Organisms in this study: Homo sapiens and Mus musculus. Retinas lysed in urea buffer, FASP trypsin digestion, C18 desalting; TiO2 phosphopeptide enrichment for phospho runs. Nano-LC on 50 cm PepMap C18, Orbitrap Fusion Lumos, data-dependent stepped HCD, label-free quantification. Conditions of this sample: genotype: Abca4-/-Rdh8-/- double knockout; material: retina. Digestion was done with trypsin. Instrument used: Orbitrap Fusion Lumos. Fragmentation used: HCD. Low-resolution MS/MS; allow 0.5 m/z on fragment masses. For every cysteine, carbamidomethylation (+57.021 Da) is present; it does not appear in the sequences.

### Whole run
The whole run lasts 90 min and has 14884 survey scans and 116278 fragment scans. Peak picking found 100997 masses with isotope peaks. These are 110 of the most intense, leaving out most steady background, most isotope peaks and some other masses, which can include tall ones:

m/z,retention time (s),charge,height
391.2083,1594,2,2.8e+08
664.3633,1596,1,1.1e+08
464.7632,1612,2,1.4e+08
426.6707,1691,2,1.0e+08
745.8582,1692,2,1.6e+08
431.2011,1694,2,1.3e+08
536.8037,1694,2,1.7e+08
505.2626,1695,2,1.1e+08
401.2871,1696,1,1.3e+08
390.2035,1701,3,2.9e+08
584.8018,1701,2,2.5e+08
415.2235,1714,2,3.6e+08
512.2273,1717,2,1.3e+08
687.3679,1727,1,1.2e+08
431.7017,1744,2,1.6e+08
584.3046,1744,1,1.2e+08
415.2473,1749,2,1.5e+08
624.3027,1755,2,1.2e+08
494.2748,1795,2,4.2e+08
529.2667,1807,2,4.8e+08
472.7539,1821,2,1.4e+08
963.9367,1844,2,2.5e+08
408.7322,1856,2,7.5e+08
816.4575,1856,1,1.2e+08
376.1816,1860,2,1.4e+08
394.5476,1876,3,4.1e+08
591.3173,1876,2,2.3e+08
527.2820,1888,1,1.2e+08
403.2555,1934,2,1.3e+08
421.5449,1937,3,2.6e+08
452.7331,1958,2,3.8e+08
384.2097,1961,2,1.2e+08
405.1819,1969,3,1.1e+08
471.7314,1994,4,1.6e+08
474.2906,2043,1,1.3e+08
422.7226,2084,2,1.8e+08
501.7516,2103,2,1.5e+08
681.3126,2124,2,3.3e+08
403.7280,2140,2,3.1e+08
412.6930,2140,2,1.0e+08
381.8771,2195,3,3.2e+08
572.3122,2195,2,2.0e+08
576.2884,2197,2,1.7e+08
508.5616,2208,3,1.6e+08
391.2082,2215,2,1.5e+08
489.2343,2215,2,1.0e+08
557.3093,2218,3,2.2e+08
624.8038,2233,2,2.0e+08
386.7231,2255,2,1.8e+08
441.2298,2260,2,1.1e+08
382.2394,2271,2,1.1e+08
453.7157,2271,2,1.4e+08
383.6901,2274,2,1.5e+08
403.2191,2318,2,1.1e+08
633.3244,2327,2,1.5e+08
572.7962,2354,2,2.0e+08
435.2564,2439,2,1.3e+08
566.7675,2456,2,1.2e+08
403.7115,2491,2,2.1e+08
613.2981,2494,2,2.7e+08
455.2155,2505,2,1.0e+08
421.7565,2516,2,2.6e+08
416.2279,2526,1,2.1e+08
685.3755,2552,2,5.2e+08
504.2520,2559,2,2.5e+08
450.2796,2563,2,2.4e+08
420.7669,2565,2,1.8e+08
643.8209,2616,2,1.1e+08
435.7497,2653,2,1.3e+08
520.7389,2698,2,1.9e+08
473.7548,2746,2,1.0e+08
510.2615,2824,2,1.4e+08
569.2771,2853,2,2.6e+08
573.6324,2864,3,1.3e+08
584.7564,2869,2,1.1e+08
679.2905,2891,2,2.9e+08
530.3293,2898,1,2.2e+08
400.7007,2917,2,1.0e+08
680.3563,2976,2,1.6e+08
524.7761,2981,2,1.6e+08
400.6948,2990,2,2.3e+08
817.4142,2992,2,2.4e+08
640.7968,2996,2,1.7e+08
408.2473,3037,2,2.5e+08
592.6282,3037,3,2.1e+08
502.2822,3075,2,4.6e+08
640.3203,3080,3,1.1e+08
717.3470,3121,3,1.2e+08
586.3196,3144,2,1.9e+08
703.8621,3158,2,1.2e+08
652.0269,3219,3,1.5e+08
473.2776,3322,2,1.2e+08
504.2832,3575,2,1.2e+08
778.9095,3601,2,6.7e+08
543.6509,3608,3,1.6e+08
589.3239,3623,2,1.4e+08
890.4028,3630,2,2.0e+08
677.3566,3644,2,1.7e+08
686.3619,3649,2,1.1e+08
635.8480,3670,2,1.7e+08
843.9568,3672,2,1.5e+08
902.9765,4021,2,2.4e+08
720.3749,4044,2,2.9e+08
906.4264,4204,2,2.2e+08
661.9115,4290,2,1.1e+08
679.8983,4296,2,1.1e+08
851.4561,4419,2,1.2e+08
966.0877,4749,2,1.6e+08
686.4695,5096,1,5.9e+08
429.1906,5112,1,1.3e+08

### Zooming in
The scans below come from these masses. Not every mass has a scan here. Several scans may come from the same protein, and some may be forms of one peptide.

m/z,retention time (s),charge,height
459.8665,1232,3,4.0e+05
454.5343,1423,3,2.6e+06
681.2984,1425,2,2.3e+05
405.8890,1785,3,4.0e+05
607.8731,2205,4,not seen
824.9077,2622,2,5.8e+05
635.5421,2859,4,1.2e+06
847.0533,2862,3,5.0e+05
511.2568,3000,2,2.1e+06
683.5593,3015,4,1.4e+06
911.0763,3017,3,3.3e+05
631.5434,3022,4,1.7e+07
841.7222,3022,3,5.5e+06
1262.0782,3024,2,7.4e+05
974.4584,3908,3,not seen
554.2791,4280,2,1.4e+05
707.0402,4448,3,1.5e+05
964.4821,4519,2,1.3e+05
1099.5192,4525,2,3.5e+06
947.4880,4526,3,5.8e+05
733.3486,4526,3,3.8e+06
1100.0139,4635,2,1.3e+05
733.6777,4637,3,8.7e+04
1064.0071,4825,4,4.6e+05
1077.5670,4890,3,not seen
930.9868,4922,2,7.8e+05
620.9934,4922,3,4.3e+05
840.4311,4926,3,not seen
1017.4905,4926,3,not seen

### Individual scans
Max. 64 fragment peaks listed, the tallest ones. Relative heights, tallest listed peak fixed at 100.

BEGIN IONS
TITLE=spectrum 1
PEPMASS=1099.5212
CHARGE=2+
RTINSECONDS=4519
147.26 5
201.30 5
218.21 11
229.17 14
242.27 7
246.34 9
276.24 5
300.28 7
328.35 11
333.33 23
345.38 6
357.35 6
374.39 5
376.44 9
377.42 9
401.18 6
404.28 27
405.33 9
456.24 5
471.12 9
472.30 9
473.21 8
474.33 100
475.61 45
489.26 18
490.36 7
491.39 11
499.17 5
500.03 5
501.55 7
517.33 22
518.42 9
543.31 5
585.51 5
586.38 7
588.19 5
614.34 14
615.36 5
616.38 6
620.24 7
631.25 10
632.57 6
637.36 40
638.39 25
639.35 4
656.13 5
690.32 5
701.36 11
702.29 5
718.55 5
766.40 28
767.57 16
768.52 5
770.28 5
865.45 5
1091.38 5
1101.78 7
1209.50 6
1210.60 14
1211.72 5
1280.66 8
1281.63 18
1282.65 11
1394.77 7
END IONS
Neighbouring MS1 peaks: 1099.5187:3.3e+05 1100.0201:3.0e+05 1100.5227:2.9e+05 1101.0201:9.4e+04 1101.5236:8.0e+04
Candidate: GCDALNSSLACLAVEYPMVK [almost certain, 99%]
Peak labels:
474.33  y4
637.36  y5
766.40  y6
404.28  b4
333.33  b3
517.33  b5
489.26  a5
767.57  y6 13C
614.34  b6-NH3
701.36  b7-NH3
218.21  b2
631.25  b6
246.34  y2
518.42  b5 13C
405.33  b4 13C
377.42  y3
376.44  a4
1280.66  y11
718.55  b7
499.17  b5-H2O
690.32  a7
702.29  b7-NH3 13C
615.36  b6-NH3 13C
865.45  y7
147.26  y1
456.24  y4-H2O

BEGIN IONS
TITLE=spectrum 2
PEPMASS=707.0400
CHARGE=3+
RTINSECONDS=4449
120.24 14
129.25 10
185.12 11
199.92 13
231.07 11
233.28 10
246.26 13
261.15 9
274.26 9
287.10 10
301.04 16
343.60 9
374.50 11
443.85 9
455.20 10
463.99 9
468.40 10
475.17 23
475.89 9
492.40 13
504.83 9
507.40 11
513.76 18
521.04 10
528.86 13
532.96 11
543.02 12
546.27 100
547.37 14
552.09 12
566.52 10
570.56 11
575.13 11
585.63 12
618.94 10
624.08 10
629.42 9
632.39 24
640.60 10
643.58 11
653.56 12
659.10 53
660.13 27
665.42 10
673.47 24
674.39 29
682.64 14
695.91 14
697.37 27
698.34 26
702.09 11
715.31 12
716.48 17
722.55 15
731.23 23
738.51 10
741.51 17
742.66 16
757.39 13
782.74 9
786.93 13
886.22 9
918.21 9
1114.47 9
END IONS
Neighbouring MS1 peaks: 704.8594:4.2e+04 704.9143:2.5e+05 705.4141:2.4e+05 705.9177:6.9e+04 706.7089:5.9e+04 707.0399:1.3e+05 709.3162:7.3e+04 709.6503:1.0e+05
Candidate: EKFSPLTANLMNLLAENGR selected as M+1 [more likely than not, 80%]; alternatively EKFSPLTAN(+0.98)LMNLLAENGR [less likely, 10%]
The extra dalton could be deamidation or an isotope peak.
Peak labels, taking the likeliest candidate:
546.27  y5
475.17  y4
120.24  imm(F)
547.37  y5 13C
786.93  b14^2
492.40  b4
443.85  y8^2

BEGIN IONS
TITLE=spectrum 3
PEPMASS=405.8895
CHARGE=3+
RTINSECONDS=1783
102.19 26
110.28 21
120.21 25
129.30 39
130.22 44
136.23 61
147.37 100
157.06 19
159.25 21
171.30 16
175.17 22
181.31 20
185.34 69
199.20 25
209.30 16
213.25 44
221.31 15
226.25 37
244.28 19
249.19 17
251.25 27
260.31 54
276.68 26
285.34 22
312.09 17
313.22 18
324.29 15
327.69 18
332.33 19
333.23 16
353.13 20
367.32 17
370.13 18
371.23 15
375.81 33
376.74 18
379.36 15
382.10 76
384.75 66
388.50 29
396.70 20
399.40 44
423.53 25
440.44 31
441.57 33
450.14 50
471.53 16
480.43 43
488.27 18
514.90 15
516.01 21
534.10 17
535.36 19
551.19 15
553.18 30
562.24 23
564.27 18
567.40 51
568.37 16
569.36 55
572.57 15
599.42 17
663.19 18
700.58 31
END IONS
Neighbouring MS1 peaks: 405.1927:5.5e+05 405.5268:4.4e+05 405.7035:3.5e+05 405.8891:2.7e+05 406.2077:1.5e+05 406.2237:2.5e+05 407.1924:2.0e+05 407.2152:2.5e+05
Candidate: QKIAQLEEEK [less likely, 35%]; alternatively AM(+15.99)DHKTKALGK [less likely, 30%]; alternatively QEEEKLAQLK [less likely, 5%]
More than one sequence is compatible with the scan.
Peak labels, taking the likeliest candidate:
147.37  y1
569.36  b5
480.43  y8^2
129.30  y1-H2O or b2^2
441.57  b4
285.34  b5^2
221.31  b4^2
324.29  y5^2

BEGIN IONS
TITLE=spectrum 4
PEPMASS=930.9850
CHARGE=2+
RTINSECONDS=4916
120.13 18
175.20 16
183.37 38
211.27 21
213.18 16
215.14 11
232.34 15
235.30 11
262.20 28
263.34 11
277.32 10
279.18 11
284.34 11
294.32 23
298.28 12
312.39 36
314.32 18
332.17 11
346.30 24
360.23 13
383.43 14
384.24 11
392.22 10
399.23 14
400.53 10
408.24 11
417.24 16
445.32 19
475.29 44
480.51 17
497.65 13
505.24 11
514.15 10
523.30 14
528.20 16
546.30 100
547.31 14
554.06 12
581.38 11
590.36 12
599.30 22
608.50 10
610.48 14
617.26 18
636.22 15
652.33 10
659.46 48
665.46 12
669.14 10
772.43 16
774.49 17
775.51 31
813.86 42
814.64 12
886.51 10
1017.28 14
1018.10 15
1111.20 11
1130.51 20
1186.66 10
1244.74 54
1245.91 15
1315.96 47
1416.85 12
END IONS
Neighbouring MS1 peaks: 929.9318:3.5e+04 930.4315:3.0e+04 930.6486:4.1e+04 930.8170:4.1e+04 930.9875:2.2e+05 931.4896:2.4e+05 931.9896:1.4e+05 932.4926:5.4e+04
Candidate: FSPLTANLMNLLAENGR [almost certain, 99%]
Peak labels:
546.30  y5
1244.74  y11
659.46  y6
1315.96  y12 or b12
475.29  y4
813.86  y15^2
346.30  y3
599.30  b6-H2O
445.32  b4
617.26  b6
314.32  b3-H2O
175.20  y1
417.24  a4
772.43  y7
232.34  y2
1245.91  y11 13C
547.31  y5 13C
1416.85  y13
332.17  b3
215.14  y2-NH3
235.30  b2
886.51  y8

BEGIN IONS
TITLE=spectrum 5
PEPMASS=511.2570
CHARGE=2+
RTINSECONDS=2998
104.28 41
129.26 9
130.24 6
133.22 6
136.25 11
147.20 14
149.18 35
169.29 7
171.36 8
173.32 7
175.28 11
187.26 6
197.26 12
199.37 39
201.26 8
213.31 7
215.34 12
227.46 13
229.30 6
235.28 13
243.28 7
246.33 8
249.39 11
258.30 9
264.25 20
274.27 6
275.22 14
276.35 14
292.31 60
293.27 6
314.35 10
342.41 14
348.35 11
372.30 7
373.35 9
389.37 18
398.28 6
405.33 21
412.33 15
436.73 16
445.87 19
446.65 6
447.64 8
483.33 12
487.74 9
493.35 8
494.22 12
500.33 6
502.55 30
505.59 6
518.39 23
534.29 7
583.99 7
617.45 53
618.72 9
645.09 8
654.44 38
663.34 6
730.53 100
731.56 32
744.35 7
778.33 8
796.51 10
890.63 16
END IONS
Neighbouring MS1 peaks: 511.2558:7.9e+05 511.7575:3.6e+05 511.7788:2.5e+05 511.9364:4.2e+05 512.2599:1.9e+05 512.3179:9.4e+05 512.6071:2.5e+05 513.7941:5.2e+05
Candidate: MCLVEIEK [almost certain, 99%]
Peak labels:
730.53  y6
292.31  b2
617.45  y5
731.56  y6 13C
502.55  parent-H2O^2
518.39  y4
405.33  b3
264.25  a2
445.87  y7^2
389.37  y3
890.63  y7
147.20  y1
258.30  y2-H2O
129.26  y1-H2O
372.30  y3-NH3
500.33  y4-H2O
274.27  b2-H2O

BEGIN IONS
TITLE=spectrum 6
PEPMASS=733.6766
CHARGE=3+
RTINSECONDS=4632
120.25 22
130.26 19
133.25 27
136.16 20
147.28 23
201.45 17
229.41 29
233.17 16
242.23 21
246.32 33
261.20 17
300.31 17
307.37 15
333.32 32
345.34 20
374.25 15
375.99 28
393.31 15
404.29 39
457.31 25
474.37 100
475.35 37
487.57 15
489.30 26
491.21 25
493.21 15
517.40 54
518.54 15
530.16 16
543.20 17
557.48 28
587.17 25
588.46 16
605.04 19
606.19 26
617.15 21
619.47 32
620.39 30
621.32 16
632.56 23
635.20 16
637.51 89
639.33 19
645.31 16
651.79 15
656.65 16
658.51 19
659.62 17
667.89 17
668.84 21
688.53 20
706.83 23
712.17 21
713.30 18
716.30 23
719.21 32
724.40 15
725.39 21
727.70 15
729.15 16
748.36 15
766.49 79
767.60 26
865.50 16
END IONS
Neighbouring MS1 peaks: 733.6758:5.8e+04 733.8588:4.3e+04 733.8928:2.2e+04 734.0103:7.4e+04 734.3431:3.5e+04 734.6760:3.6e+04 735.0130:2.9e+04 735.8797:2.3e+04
Against scan 1, the neutral mass is about 0.98 Da heavier. The peaks in common include scan 1's b4, b5, y1, y2, y4, y5, y6 and y7.
Candidate: GCDALN(+0.98)SSLACLAVEYPMVK [highly likely, 90%]
Peak labels:
474.37  y4
637.51  y5
766.49  y6
517.40  b5
404.29  b4
475.35  y4 13C
246.32  y2
619.47  y5-H2O
333.32  b3
767.60  y6 13C
147.28  y1
136.16  imm(Y)
130.26  y1-NH3
667.89  b13^2
865.50  y7
518.54  b5 13C

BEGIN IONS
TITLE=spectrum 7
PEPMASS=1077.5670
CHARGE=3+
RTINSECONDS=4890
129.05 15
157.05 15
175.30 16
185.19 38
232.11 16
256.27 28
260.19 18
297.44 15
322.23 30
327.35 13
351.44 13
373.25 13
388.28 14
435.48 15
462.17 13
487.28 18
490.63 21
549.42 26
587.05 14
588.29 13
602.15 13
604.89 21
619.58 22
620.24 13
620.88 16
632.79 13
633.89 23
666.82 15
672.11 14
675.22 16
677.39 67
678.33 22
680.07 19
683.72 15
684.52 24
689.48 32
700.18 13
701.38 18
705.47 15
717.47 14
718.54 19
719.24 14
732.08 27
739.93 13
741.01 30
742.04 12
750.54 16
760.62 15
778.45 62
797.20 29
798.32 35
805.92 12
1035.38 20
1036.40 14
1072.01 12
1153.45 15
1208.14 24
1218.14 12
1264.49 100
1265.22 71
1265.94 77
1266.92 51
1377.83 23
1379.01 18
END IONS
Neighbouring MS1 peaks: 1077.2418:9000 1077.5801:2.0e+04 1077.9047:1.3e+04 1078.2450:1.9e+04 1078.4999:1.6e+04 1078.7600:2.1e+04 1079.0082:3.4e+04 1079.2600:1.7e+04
Candidate: LAAAYN(+0.98)LLQHGITNLCVIGGDGSLTGANIFR [more likely than not, 70%]; alternatively LAAAYNLLQHGITNLCVIGGDGSLTGANIFR selected as M+1 [less likely, 20%]
The extra dalton could be deamidation or an isotope peak.
Peak labels, taking the likeliest candidate:
1264.49  y13
677.39  y6
778.45  y7
185.19  b2
798.32  b15^2
689.48  y14^2
322.23  y2
256.27  b3
549.42  y4
684.52  b13^2
633.89  b12^2
1377.83  y14
678.33  y6 13C
1035.38  y10
718.54  b7
1379.01  y14 13C
701.38  b7-NH3
175.30  y1
1153.45  b11
435.48  y3
157.05  a2 or y1-H2O
1036.40  y10 13C
620.24  y5
327.35  b4
1218.14  b24-H2O^2

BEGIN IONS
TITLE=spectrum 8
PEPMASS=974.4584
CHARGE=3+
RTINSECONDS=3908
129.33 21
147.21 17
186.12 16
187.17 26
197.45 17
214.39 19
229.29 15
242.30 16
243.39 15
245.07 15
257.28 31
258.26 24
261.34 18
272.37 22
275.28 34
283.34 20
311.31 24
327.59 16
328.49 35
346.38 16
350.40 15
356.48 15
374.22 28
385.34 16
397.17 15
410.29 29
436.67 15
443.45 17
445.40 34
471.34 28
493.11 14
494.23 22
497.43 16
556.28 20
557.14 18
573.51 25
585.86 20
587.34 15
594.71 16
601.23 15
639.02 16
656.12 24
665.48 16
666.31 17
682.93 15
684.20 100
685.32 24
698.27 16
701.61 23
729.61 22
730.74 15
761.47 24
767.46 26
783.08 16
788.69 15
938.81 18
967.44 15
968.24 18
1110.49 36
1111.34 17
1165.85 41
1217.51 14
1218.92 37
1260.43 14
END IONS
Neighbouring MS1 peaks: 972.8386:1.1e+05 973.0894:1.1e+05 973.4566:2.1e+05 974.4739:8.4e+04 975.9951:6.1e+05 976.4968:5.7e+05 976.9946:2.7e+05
Candidate: QGAACN(+0.98)VWYLNSVEMESLTGHQAVQK [about even, 55%]; alternatively Q(+0.98)GAACNVWYLNSVEMESLTGHQAVQK [less likely, 20%]; alternatively QGAACNVWYLNSVEMESLTGHQAVQK selected as M+1 [less likely, 5%]; alternatively QGAACNVWYLN(+0.98)SVEMESLTGHQAVQK [less likely, 5%]
Peak labels, taking the likeliest candidate:
1110.49  y19^2
328.49  b4
275.28  y2
445.40  y4
257.28  b3 or y2-H2O
374.22  y3
471.34  b5-NH3
767.46  y7
573.51  y5
311.31  b4-NH3
729.61  y13^2
147.21  y1
186.12  b2
788.69  b14-H2O^2
229.29  a3

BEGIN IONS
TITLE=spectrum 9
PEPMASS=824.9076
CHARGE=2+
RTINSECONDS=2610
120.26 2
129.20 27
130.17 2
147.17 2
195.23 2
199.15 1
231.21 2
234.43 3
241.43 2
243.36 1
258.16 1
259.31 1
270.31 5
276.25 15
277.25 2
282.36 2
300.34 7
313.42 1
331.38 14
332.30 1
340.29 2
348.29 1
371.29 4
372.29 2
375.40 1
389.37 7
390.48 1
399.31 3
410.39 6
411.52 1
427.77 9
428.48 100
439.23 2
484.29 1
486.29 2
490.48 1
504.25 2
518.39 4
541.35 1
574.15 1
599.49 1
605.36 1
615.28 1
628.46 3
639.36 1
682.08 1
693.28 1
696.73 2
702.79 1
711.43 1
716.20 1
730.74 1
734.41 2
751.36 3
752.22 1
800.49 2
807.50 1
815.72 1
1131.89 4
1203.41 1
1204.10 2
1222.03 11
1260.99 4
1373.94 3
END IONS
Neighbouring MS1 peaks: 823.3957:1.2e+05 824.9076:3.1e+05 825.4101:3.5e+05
Candidate: FKLESEDGDSIPPSK [almost certain, 99%]
Peak labels:
428.48  y4
129.20  y1-H2O
276.25  b2
331.38  y3
1222.03  b11
389.37  b3
410.39  y4-H2O
518.39  b4
371.29  b3-H2O
1131.89  y11
1373.94  y13
751.36  y14^2
628.46  y6
234.43  y2
390.48  b3 13C
411.52  y4-H2O 13C

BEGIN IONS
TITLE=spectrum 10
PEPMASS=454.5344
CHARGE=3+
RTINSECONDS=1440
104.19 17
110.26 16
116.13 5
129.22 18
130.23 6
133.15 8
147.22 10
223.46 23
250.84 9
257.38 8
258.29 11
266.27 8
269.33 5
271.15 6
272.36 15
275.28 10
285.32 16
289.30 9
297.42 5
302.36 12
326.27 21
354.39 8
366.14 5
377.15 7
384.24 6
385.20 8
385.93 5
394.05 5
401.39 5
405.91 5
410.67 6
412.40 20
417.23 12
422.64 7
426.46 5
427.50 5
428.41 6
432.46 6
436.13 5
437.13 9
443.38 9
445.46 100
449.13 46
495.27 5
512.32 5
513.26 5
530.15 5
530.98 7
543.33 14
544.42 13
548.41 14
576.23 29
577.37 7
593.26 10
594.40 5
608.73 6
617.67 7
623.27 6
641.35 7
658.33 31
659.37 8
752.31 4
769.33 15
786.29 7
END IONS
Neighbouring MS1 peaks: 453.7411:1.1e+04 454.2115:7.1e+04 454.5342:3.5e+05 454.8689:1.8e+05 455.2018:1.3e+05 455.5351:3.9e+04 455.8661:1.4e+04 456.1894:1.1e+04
Candidate: RQCMQDMHQK [almost certain, 99%]
Peak labels:
445.46  b3
658.33  y5
576.23  b4
223.46  b3^2
412.40  y3
129.22  a1 or y1-H2O
104.19  imm(M)
285.32  b2
110.26  imm(H)
272.36  y4^2
543.33  y4
417.23  a3
258.29  y2-NH3
147.22  y1
275.28  y2
659.37  y5 13C
577.37  b4 13C

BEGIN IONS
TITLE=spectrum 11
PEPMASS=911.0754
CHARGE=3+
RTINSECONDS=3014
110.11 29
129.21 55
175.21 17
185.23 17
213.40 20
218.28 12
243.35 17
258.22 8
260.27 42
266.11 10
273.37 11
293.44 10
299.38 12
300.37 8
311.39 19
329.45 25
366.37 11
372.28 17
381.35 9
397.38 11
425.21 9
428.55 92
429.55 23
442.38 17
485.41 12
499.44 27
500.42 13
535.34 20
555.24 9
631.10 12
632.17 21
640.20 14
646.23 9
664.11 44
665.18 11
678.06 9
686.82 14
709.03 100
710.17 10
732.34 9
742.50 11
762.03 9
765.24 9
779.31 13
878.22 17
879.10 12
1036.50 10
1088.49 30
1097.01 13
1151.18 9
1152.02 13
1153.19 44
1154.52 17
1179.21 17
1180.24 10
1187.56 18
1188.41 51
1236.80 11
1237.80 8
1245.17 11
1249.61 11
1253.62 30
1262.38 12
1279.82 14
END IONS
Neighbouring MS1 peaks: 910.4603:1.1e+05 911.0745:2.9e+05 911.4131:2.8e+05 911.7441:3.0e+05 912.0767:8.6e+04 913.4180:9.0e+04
Candidate: KMS(+79.97)IQEYELIHQDKEDESCLR [highly likely, 85%]; alternatively KMSIQEY(+79.97)ELIHQDKEDESCLR [less likely, 5%]
Positional isomers that this scan does not fully resolve.
Peak labels, taking the likeliest candidate:
709.03  y11^2
664.11  y5
1153.19  y18^2
260.27  b2
110.11  imm(H)
535.34  y4
442.38  b4-H3PO4
175.21  y1
779.31  y6
1236.80  y19^2
665.18  y5 13C
1036.50  y8
678.06  b11-H3PO4^2

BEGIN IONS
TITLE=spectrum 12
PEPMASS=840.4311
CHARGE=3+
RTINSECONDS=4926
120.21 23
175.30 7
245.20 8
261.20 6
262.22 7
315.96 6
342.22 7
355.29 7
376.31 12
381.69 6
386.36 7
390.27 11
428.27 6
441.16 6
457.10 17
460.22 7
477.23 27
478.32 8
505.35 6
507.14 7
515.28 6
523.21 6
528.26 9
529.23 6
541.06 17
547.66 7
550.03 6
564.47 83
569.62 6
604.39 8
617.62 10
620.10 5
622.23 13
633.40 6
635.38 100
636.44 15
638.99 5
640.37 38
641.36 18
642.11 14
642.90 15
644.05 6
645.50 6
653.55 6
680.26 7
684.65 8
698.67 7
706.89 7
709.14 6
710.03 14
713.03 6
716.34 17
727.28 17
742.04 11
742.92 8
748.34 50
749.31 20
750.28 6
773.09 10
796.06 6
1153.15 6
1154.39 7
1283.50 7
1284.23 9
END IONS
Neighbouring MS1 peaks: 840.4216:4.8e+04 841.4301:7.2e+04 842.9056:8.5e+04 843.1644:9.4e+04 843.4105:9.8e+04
Candidate: APSVSVVSPNTDEFLDLLASSQSR [almost certain, 99%]
Peak labels:
635.38  y6
564.47  y5
748.34  y7
640.37  b7
477.23  y4
120.21  imm(F)
749.31  y7 13C
641.36  b7 13C
541.06  b6
716.34  b14^2
727.28  b8
636.44  y6 13C
642.11  b13^2
622.23  b7-H2O
390.27  y3
478.32  y4 13C
245.20  y2-NH3
262.22  y2
1154.39  b12
1283.50  b13
355.29  b4
175.30  y1
460.22  y4-NH3
706.89  b14-H2O^2
633.40  b13-H2O^2
523.21  b6-H2O

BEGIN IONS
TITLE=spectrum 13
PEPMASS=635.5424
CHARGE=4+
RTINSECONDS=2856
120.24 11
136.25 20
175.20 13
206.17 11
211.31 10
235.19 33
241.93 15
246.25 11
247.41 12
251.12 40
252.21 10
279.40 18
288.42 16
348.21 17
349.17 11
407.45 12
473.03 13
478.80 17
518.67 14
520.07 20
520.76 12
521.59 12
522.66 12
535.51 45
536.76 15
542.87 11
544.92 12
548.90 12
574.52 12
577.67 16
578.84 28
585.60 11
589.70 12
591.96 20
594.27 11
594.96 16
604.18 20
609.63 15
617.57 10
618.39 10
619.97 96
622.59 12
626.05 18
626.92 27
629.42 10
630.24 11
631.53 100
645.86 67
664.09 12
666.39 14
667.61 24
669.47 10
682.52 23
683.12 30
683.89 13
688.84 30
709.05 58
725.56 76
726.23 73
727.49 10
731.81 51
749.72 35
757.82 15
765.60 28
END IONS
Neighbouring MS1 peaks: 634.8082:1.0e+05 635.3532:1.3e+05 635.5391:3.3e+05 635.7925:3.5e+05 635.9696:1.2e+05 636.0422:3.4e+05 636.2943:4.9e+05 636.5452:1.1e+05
Against scan 11, this peptide measures about 192.06 Da lighter. Recurring here: that scan's y1, y4 and y11^2.
Candidate: M(+15.99)SIQEYELIHQDKEDESCLR [almost certain, 99%]
Peak labels:
645.86  y15^3
709.05  y11^2
731.81  y17^3
535.51  y4
235.19  b2
688.84  y16^3
765.60  y12^2
136.25  imm(Y)
348.21  b3
288.42  y2
175.20  y1

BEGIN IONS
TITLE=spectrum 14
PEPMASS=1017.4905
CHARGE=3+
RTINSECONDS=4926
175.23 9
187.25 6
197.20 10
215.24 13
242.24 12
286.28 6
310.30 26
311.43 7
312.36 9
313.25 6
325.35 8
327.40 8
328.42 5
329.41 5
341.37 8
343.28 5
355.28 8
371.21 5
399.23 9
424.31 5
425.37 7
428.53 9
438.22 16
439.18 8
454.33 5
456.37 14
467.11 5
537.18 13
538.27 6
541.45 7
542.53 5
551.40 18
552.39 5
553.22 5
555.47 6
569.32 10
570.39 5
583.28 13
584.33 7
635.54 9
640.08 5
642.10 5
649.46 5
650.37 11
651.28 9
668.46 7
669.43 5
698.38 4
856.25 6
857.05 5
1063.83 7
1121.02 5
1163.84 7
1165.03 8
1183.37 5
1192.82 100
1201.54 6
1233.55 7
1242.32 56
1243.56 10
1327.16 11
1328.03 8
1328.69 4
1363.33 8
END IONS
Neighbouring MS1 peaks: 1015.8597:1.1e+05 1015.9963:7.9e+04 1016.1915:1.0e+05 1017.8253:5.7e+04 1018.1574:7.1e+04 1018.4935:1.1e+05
Candidate: LTIAGLVGSIDNDFCGTDMTIGTDSALHR [almost certain, 99%]
Peak labels:
310.30  b3-H2O
551.40  b6-H2O
438.22  b5-H2O
456.37  b5
215.24  b2
583.28  y5
569.32  b6
197.20  b2-H2O
312.36  y2
635.54  b13^2
399.23  b4
175.23  y1
425.37  y3
1163.84  y21^2
668.46  b7
541.45  a6
1063.83  y19^2
187.25  a2
1201.54  y11
570.39  b6 13C
552.39  b6-H2O 13C
698.38  y6

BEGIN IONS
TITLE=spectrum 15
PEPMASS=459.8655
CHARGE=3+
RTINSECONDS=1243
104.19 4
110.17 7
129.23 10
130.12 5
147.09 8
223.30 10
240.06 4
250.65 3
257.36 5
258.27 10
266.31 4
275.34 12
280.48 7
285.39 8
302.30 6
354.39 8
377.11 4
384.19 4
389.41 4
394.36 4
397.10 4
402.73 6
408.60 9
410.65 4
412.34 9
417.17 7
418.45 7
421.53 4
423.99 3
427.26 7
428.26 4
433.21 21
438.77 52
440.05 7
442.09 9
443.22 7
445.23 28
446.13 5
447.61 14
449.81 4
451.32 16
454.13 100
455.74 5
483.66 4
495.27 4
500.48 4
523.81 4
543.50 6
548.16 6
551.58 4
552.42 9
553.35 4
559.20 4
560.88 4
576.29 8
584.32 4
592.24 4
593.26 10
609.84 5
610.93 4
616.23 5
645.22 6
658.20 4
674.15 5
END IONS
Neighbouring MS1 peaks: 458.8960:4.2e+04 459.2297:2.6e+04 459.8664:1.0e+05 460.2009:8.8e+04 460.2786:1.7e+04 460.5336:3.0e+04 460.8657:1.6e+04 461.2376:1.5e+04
Compared with scan 10, the neutral mass is about 15.99 Da heavier. Recurring here: scan 10's b2, b3, b3^2, b4, y1, y2 and y3.
Candidate: RQCMQDM(+15.99)HQK [more likely than not, 65%]; alternatively RQCM(+15.99)QDMHQK [less likely, 35%]
Positional isomers that this scan does not fully resolve.
Peak labels, taking the likeliest candidate:
454.13  parent-H2O^3
445.23  b3
275.34  y2
223.30  b3^2
129.23  a1 or y1-H2O
258.27  y2-NH3
552.42  b8^2
412.34  y3
576.29  b4
285.39  b2
147.09  y1
110.17  imm(H)
446.13  b3 13C
104.19  imm(M)

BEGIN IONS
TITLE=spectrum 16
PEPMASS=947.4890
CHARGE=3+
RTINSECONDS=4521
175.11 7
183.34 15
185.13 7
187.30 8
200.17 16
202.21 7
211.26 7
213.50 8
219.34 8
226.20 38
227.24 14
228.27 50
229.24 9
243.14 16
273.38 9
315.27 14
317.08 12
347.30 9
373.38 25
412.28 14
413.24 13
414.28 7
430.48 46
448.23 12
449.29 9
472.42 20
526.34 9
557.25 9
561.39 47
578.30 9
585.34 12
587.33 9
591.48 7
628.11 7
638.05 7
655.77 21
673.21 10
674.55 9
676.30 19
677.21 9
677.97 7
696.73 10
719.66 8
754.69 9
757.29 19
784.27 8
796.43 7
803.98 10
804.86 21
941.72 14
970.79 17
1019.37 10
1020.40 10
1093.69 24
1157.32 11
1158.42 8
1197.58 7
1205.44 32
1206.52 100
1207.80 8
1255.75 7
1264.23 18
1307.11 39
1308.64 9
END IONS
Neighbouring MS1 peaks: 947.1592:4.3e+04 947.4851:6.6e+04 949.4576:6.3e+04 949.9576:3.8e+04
Candidate: LNSDPQFVLAQNVGTTHDLLDICLR selected as M+1 [about even, 45%]; alternatively LNSDPQFVLAQN(+0.98)VGTTHDLLDICLR [less likely, 30%]; alternatively LNSDPQFVLAQ(+0.98)NVGTTHDLLDICLR [less likely, 10%]
Peak labels, taking the likeliest candidate:
228.27  b2
561.39  y4
430.48  b4
1307.11  y23^2
1205.44  y21^2
676.30  y5
757.29  y13^2
200.17  a2
412.28  b4-H2O
315.27  b3
448.23  y3
1157.32  y20^2
677.21  y5 13C
211.26  b2-NH3
175.11  y1
1255.75  y10

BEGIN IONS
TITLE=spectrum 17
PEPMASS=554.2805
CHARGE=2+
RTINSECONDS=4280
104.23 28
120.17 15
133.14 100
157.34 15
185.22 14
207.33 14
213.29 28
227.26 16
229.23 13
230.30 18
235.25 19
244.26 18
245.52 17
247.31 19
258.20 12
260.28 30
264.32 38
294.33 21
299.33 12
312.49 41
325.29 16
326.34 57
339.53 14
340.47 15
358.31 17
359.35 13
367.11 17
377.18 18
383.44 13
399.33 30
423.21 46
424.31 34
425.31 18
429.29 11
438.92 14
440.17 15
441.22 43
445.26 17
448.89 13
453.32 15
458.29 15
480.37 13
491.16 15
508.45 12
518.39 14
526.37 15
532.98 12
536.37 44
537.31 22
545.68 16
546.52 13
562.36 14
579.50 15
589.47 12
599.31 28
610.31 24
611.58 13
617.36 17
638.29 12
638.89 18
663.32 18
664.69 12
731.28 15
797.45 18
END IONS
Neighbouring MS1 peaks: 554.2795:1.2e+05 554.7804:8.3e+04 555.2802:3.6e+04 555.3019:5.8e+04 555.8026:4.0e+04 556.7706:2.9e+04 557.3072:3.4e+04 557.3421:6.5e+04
Against scan 4, this peptide measures about 753.41 Da lighter. Shared peaks include scan 4's b2, b4 and b6. Shifted by that mass: that scan's y8 to 133.14 (y1 here), y11 to 491.16 (y4 here), y13 to 663.32 (y6 here).
Candidate: FSPLTANLMN [almost certain, 99%]
Peak labels:
133.14  y1
264.32  y2
599.31  b6-H2O
104.23  imm(M)
235.25  b2
377.18  y3
663.32  y6
445.26  b4
617.36  b6
491.16  y4
562.36  y5

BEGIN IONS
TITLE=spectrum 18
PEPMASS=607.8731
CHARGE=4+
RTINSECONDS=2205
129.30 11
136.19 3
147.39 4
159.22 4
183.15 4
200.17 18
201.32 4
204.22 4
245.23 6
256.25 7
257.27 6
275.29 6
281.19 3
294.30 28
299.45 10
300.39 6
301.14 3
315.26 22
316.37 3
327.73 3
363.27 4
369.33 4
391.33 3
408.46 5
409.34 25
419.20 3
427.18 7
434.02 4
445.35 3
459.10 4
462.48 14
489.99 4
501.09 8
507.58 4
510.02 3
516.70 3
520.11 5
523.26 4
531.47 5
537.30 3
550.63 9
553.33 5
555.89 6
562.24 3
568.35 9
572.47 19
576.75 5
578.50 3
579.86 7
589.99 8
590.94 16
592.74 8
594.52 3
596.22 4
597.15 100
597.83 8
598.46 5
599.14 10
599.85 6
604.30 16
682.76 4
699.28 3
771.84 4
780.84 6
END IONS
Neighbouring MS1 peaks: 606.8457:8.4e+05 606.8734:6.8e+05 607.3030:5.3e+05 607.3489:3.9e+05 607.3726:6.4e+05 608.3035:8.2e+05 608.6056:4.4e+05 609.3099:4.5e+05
Candidate: none found

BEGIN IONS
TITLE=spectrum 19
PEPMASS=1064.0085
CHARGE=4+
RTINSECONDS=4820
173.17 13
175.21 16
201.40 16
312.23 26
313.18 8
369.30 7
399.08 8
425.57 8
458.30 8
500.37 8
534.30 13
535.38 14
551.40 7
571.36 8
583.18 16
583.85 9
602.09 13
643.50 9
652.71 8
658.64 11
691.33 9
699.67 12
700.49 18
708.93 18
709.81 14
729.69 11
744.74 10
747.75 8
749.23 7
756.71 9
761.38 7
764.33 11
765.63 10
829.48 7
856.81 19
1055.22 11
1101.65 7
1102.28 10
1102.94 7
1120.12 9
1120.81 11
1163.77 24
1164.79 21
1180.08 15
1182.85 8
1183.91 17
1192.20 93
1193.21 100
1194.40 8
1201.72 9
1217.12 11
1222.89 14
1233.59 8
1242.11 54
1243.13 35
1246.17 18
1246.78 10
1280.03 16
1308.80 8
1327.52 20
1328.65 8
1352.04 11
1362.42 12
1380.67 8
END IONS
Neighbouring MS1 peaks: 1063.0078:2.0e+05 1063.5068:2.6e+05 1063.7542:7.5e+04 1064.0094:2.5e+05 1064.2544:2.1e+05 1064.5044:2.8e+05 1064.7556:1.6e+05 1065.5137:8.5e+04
Candidate: ISESTAQNYAHLTIAGLVGSIDNDFCGTDMTIGTDSALHR selected as M+1 [more likely than not, 65%]; alternatively ISESTAQNYAHLTIAGLVGSIDN(+0.98)DFCGTDMTIGTDSALHR [less likely, 10%]
The extra dalton could be deamidation or an isotope peak.
Peak labels, taking the likeliest candidate:
1192.20  y22^2
312.23  y2
1163.77  y21^2
708.93  b13^2
175.21  y1
583.18  y5
201.40  b2
602.09  b11^2
173.17  a2
1362.42  y26^2
658.64  b12^2
1055.22  b21-H2O^2
765.63  b14^2
1120.12  y20^2
1201.72  y11
500.37  b5-H2O
571.36  b6-H2O
425.57  y3
829.48  b16^2

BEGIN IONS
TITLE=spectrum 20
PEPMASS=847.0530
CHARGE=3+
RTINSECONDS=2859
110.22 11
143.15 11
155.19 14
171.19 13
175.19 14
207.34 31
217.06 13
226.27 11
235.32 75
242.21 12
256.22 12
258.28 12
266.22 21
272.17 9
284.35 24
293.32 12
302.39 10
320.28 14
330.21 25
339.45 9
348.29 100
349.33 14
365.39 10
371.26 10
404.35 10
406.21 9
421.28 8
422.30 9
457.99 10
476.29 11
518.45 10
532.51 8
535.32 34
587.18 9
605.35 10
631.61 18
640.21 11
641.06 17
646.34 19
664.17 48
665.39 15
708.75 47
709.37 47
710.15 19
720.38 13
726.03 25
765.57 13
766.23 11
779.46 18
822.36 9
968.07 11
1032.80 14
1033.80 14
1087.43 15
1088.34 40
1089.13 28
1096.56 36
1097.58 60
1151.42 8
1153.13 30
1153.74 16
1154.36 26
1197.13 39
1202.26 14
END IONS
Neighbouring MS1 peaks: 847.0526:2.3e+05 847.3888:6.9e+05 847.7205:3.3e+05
The same neutral mass as scan 13, at another charge and at about the same time. Recurring here: that scan's b2, b3, y1, y4, y11^2 and y12^2.
Candidate: M(+15.99)SIQEYELIHQDKEDESCLR [almost certain, 99%]
Peak labels:
348.29  b3
235.32  b2
708.75  y11^2
1096.56  y17^2
535.32  y4
1153.13  y18^2
330.21  b3-H2O
779.46  y6
175.19  y1
320.28  a3
1032.80  y16^2
765.57  y12^2
110.22  imm(H)
476.29  b4
968.07  y15^2
605.35  b5
1151.42  y9

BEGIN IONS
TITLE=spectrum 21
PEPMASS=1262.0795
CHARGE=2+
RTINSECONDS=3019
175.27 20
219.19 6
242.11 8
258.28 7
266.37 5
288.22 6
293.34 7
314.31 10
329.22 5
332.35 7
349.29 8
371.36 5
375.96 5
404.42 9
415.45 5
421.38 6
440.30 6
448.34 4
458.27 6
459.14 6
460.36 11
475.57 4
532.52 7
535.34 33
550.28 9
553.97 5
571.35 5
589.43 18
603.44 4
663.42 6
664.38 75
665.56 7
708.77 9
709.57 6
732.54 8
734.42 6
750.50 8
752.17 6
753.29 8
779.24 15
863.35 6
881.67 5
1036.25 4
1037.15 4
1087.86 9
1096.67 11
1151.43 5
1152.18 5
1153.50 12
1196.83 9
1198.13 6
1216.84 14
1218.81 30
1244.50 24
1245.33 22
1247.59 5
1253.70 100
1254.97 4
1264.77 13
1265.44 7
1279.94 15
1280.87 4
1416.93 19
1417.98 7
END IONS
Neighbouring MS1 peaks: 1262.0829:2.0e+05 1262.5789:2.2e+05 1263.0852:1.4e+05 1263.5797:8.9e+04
Against scan 20, the neutral mass is about 15.99 Da lighter. Shared peaks include scan 20's y1, y4, y6, y9, y11^2, y17^2 and y18^2. Moved by the same mass: that scan's b2 to 219.19, b3 to 332.35, b4 to 460.36, b5 to 589.43.
Candidate: MSIQEYELIHQDKEDESCLR [almost certain, 99%]
Peak labels:
664.38  y5
535.34  y4
1244.50  b10
1245.33  b10 13C
175.27  y1
1416.93  y11
589.43  b5
779.24  y6
1279.94  y10
1153.50  y18^2
460.36  b4
1096.67  y17^2
314.31  b3-H2O
708.77  y11^2
1087.86  y17-H2O^2
1196.83  y19^2
332.35  b3
1417.98  y11 13C
665.56  y5 13C
734.42  b6-H2O
288.22  y2
219.19  b2
863.35  b7-H2O
571.35  b5-H2O
1151.43  y9
881.67  b7
1280.87  y10 13C
448.34  y3

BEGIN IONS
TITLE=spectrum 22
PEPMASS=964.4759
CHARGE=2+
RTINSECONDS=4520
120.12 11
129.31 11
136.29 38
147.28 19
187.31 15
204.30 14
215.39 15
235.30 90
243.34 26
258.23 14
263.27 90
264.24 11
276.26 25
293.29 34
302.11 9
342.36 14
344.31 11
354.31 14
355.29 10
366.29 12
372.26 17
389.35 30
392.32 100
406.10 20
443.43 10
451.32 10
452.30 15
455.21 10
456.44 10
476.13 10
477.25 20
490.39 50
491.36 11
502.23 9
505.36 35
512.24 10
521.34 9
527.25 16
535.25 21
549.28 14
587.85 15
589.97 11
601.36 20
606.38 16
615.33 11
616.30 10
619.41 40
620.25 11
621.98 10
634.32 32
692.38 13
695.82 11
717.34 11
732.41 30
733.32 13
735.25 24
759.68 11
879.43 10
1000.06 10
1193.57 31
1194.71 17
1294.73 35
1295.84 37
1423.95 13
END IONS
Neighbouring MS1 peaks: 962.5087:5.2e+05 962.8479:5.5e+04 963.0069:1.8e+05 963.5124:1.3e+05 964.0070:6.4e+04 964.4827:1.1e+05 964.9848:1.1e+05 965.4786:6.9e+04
Candidate: VYELETGEQFLETIEK [almost certain, 99%]
Peak labels:
392.32  b3
235.30  a2
263.27  b2
490.39  y4
619.41  y5
136.29  imm(Y)
1294.73  y11
505.36  b4
634.32  b5
1193.57  y10
389.35  y3
732.41  y6
276.26  y2
601.36  y5-H2O
147.28  y1
1194.71  y10 13C
372.26  y3-NH3
606.38  a5
258.23  y2-H2O
733.32  y6 13C
491.36  y4 13C
717.34  b6-H2O
620.25  y5 13C
120.12  imm(F)
879.43  y7

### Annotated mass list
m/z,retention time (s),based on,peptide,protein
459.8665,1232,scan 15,RQCMQDM(+15.99)HQK (site uncertain),Pdc
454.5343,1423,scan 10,RQCMQDMHQK,Pdc
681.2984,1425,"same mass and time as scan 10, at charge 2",RQCMQDMHQK,Pdc
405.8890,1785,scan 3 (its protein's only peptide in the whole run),QKIAQLEEEK (only a guess),"CCDC170, if the peptide is right (rests on one peptide)"
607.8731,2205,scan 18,unassigned,-
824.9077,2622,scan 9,FKLESEDGDSIPPSK,Pdc
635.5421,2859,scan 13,M(+15.99)SIQEYELIHQDKEDESCLR,Pdc
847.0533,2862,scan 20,M(+15.99)SIQEYELIHQDKEDESCLR,Pdc
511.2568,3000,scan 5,MCLVEIEK,Ndufs1
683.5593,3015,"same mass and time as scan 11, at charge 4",KMS(+79.97)IQEYELIHQDKEDESCLR (site uncertain),Pdc
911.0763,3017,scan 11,KMS(+79.97)IQEYELIHQDKEDESCLR (site uncertain),Pdc
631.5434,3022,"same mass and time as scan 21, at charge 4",MSIQEYELIHQDKEDESCLR,Pdc
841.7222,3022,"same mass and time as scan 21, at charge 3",MSIQEYELIHQDKEDESCLR,Pdc
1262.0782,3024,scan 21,MSIQEYELIHQDKEDESCLR,Pdc
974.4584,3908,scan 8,QGAACN(+0.98)VWYLNSVEMESLTGHQAVQK (modification uncertain),Tns3
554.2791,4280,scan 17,FSPLTANLMN,Atp5po
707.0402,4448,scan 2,EKFSPLTANLMNLLAENGR selected as M+1 (uncertain),Atp5po
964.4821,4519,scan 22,VYELETGEQFLETIEK,Pdc
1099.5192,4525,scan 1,GCDALNSSLACLAVEYPMVK,Pdc
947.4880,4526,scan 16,LNSDPQFVLAQNVGTTHDLLDICLR selected as M+1 (modification uncertain),Blmh
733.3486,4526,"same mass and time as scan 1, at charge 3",GCDALNSSLACLAVEYPMVK,Pdc
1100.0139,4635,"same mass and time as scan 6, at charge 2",GCDALN(+0.98)SSLACLAVEYPMVK,Pdc
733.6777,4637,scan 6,GCDALN(+0.98)SSLACLAVEYPMVK,Pdc
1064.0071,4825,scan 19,ISESTAQNYAHLTIAGLVGSIDNDFCGTDMTIGTDSALHR selected as M+1 (uncertain),"Pfkl, if the peptide is right"
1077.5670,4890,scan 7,LAAAYN(+0.98)LLQHGITNLCVIGGDGSLTGANIFR (uncertain),Pfkl
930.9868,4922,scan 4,FSPLTANLMNLLAENGR,Atp5po
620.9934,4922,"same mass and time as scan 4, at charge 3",FSPLTANLMNLLAENGR,Atp5po
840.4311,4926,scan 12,APSVSVVSPNTDEFLDLLASSQSR,Gpsm2
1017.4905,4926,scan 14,LTIAGLVGSIDNDFCGTDMTIGTDSALHR,Pfkl

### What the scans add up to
- Scans 1, 6, 9, 10, 11, 13, 15, 20, 21 and 22: 6 peptides of Phosducin (Pdc, Q9QW08). These scans cover residues 32-46, 69-89, 93-102, 112-127 and 145-164 of its 244 residues.
- Scans 2, 4 and 17: 3 peptides of ATP synthase peripheral stalk subunit OSCP, mitochondrial (Atp5po, Q9DB20). These scans cover residues 99-117 of its 213 residues.
- Scans 7 and 14: 2 peptides of ATP-dependent 6-phosphofructokinase, liver type (Pfkl, P12382). These scans cover residues 99-129 and 156-184 of its 780 residues. Scan 19 may belong here too.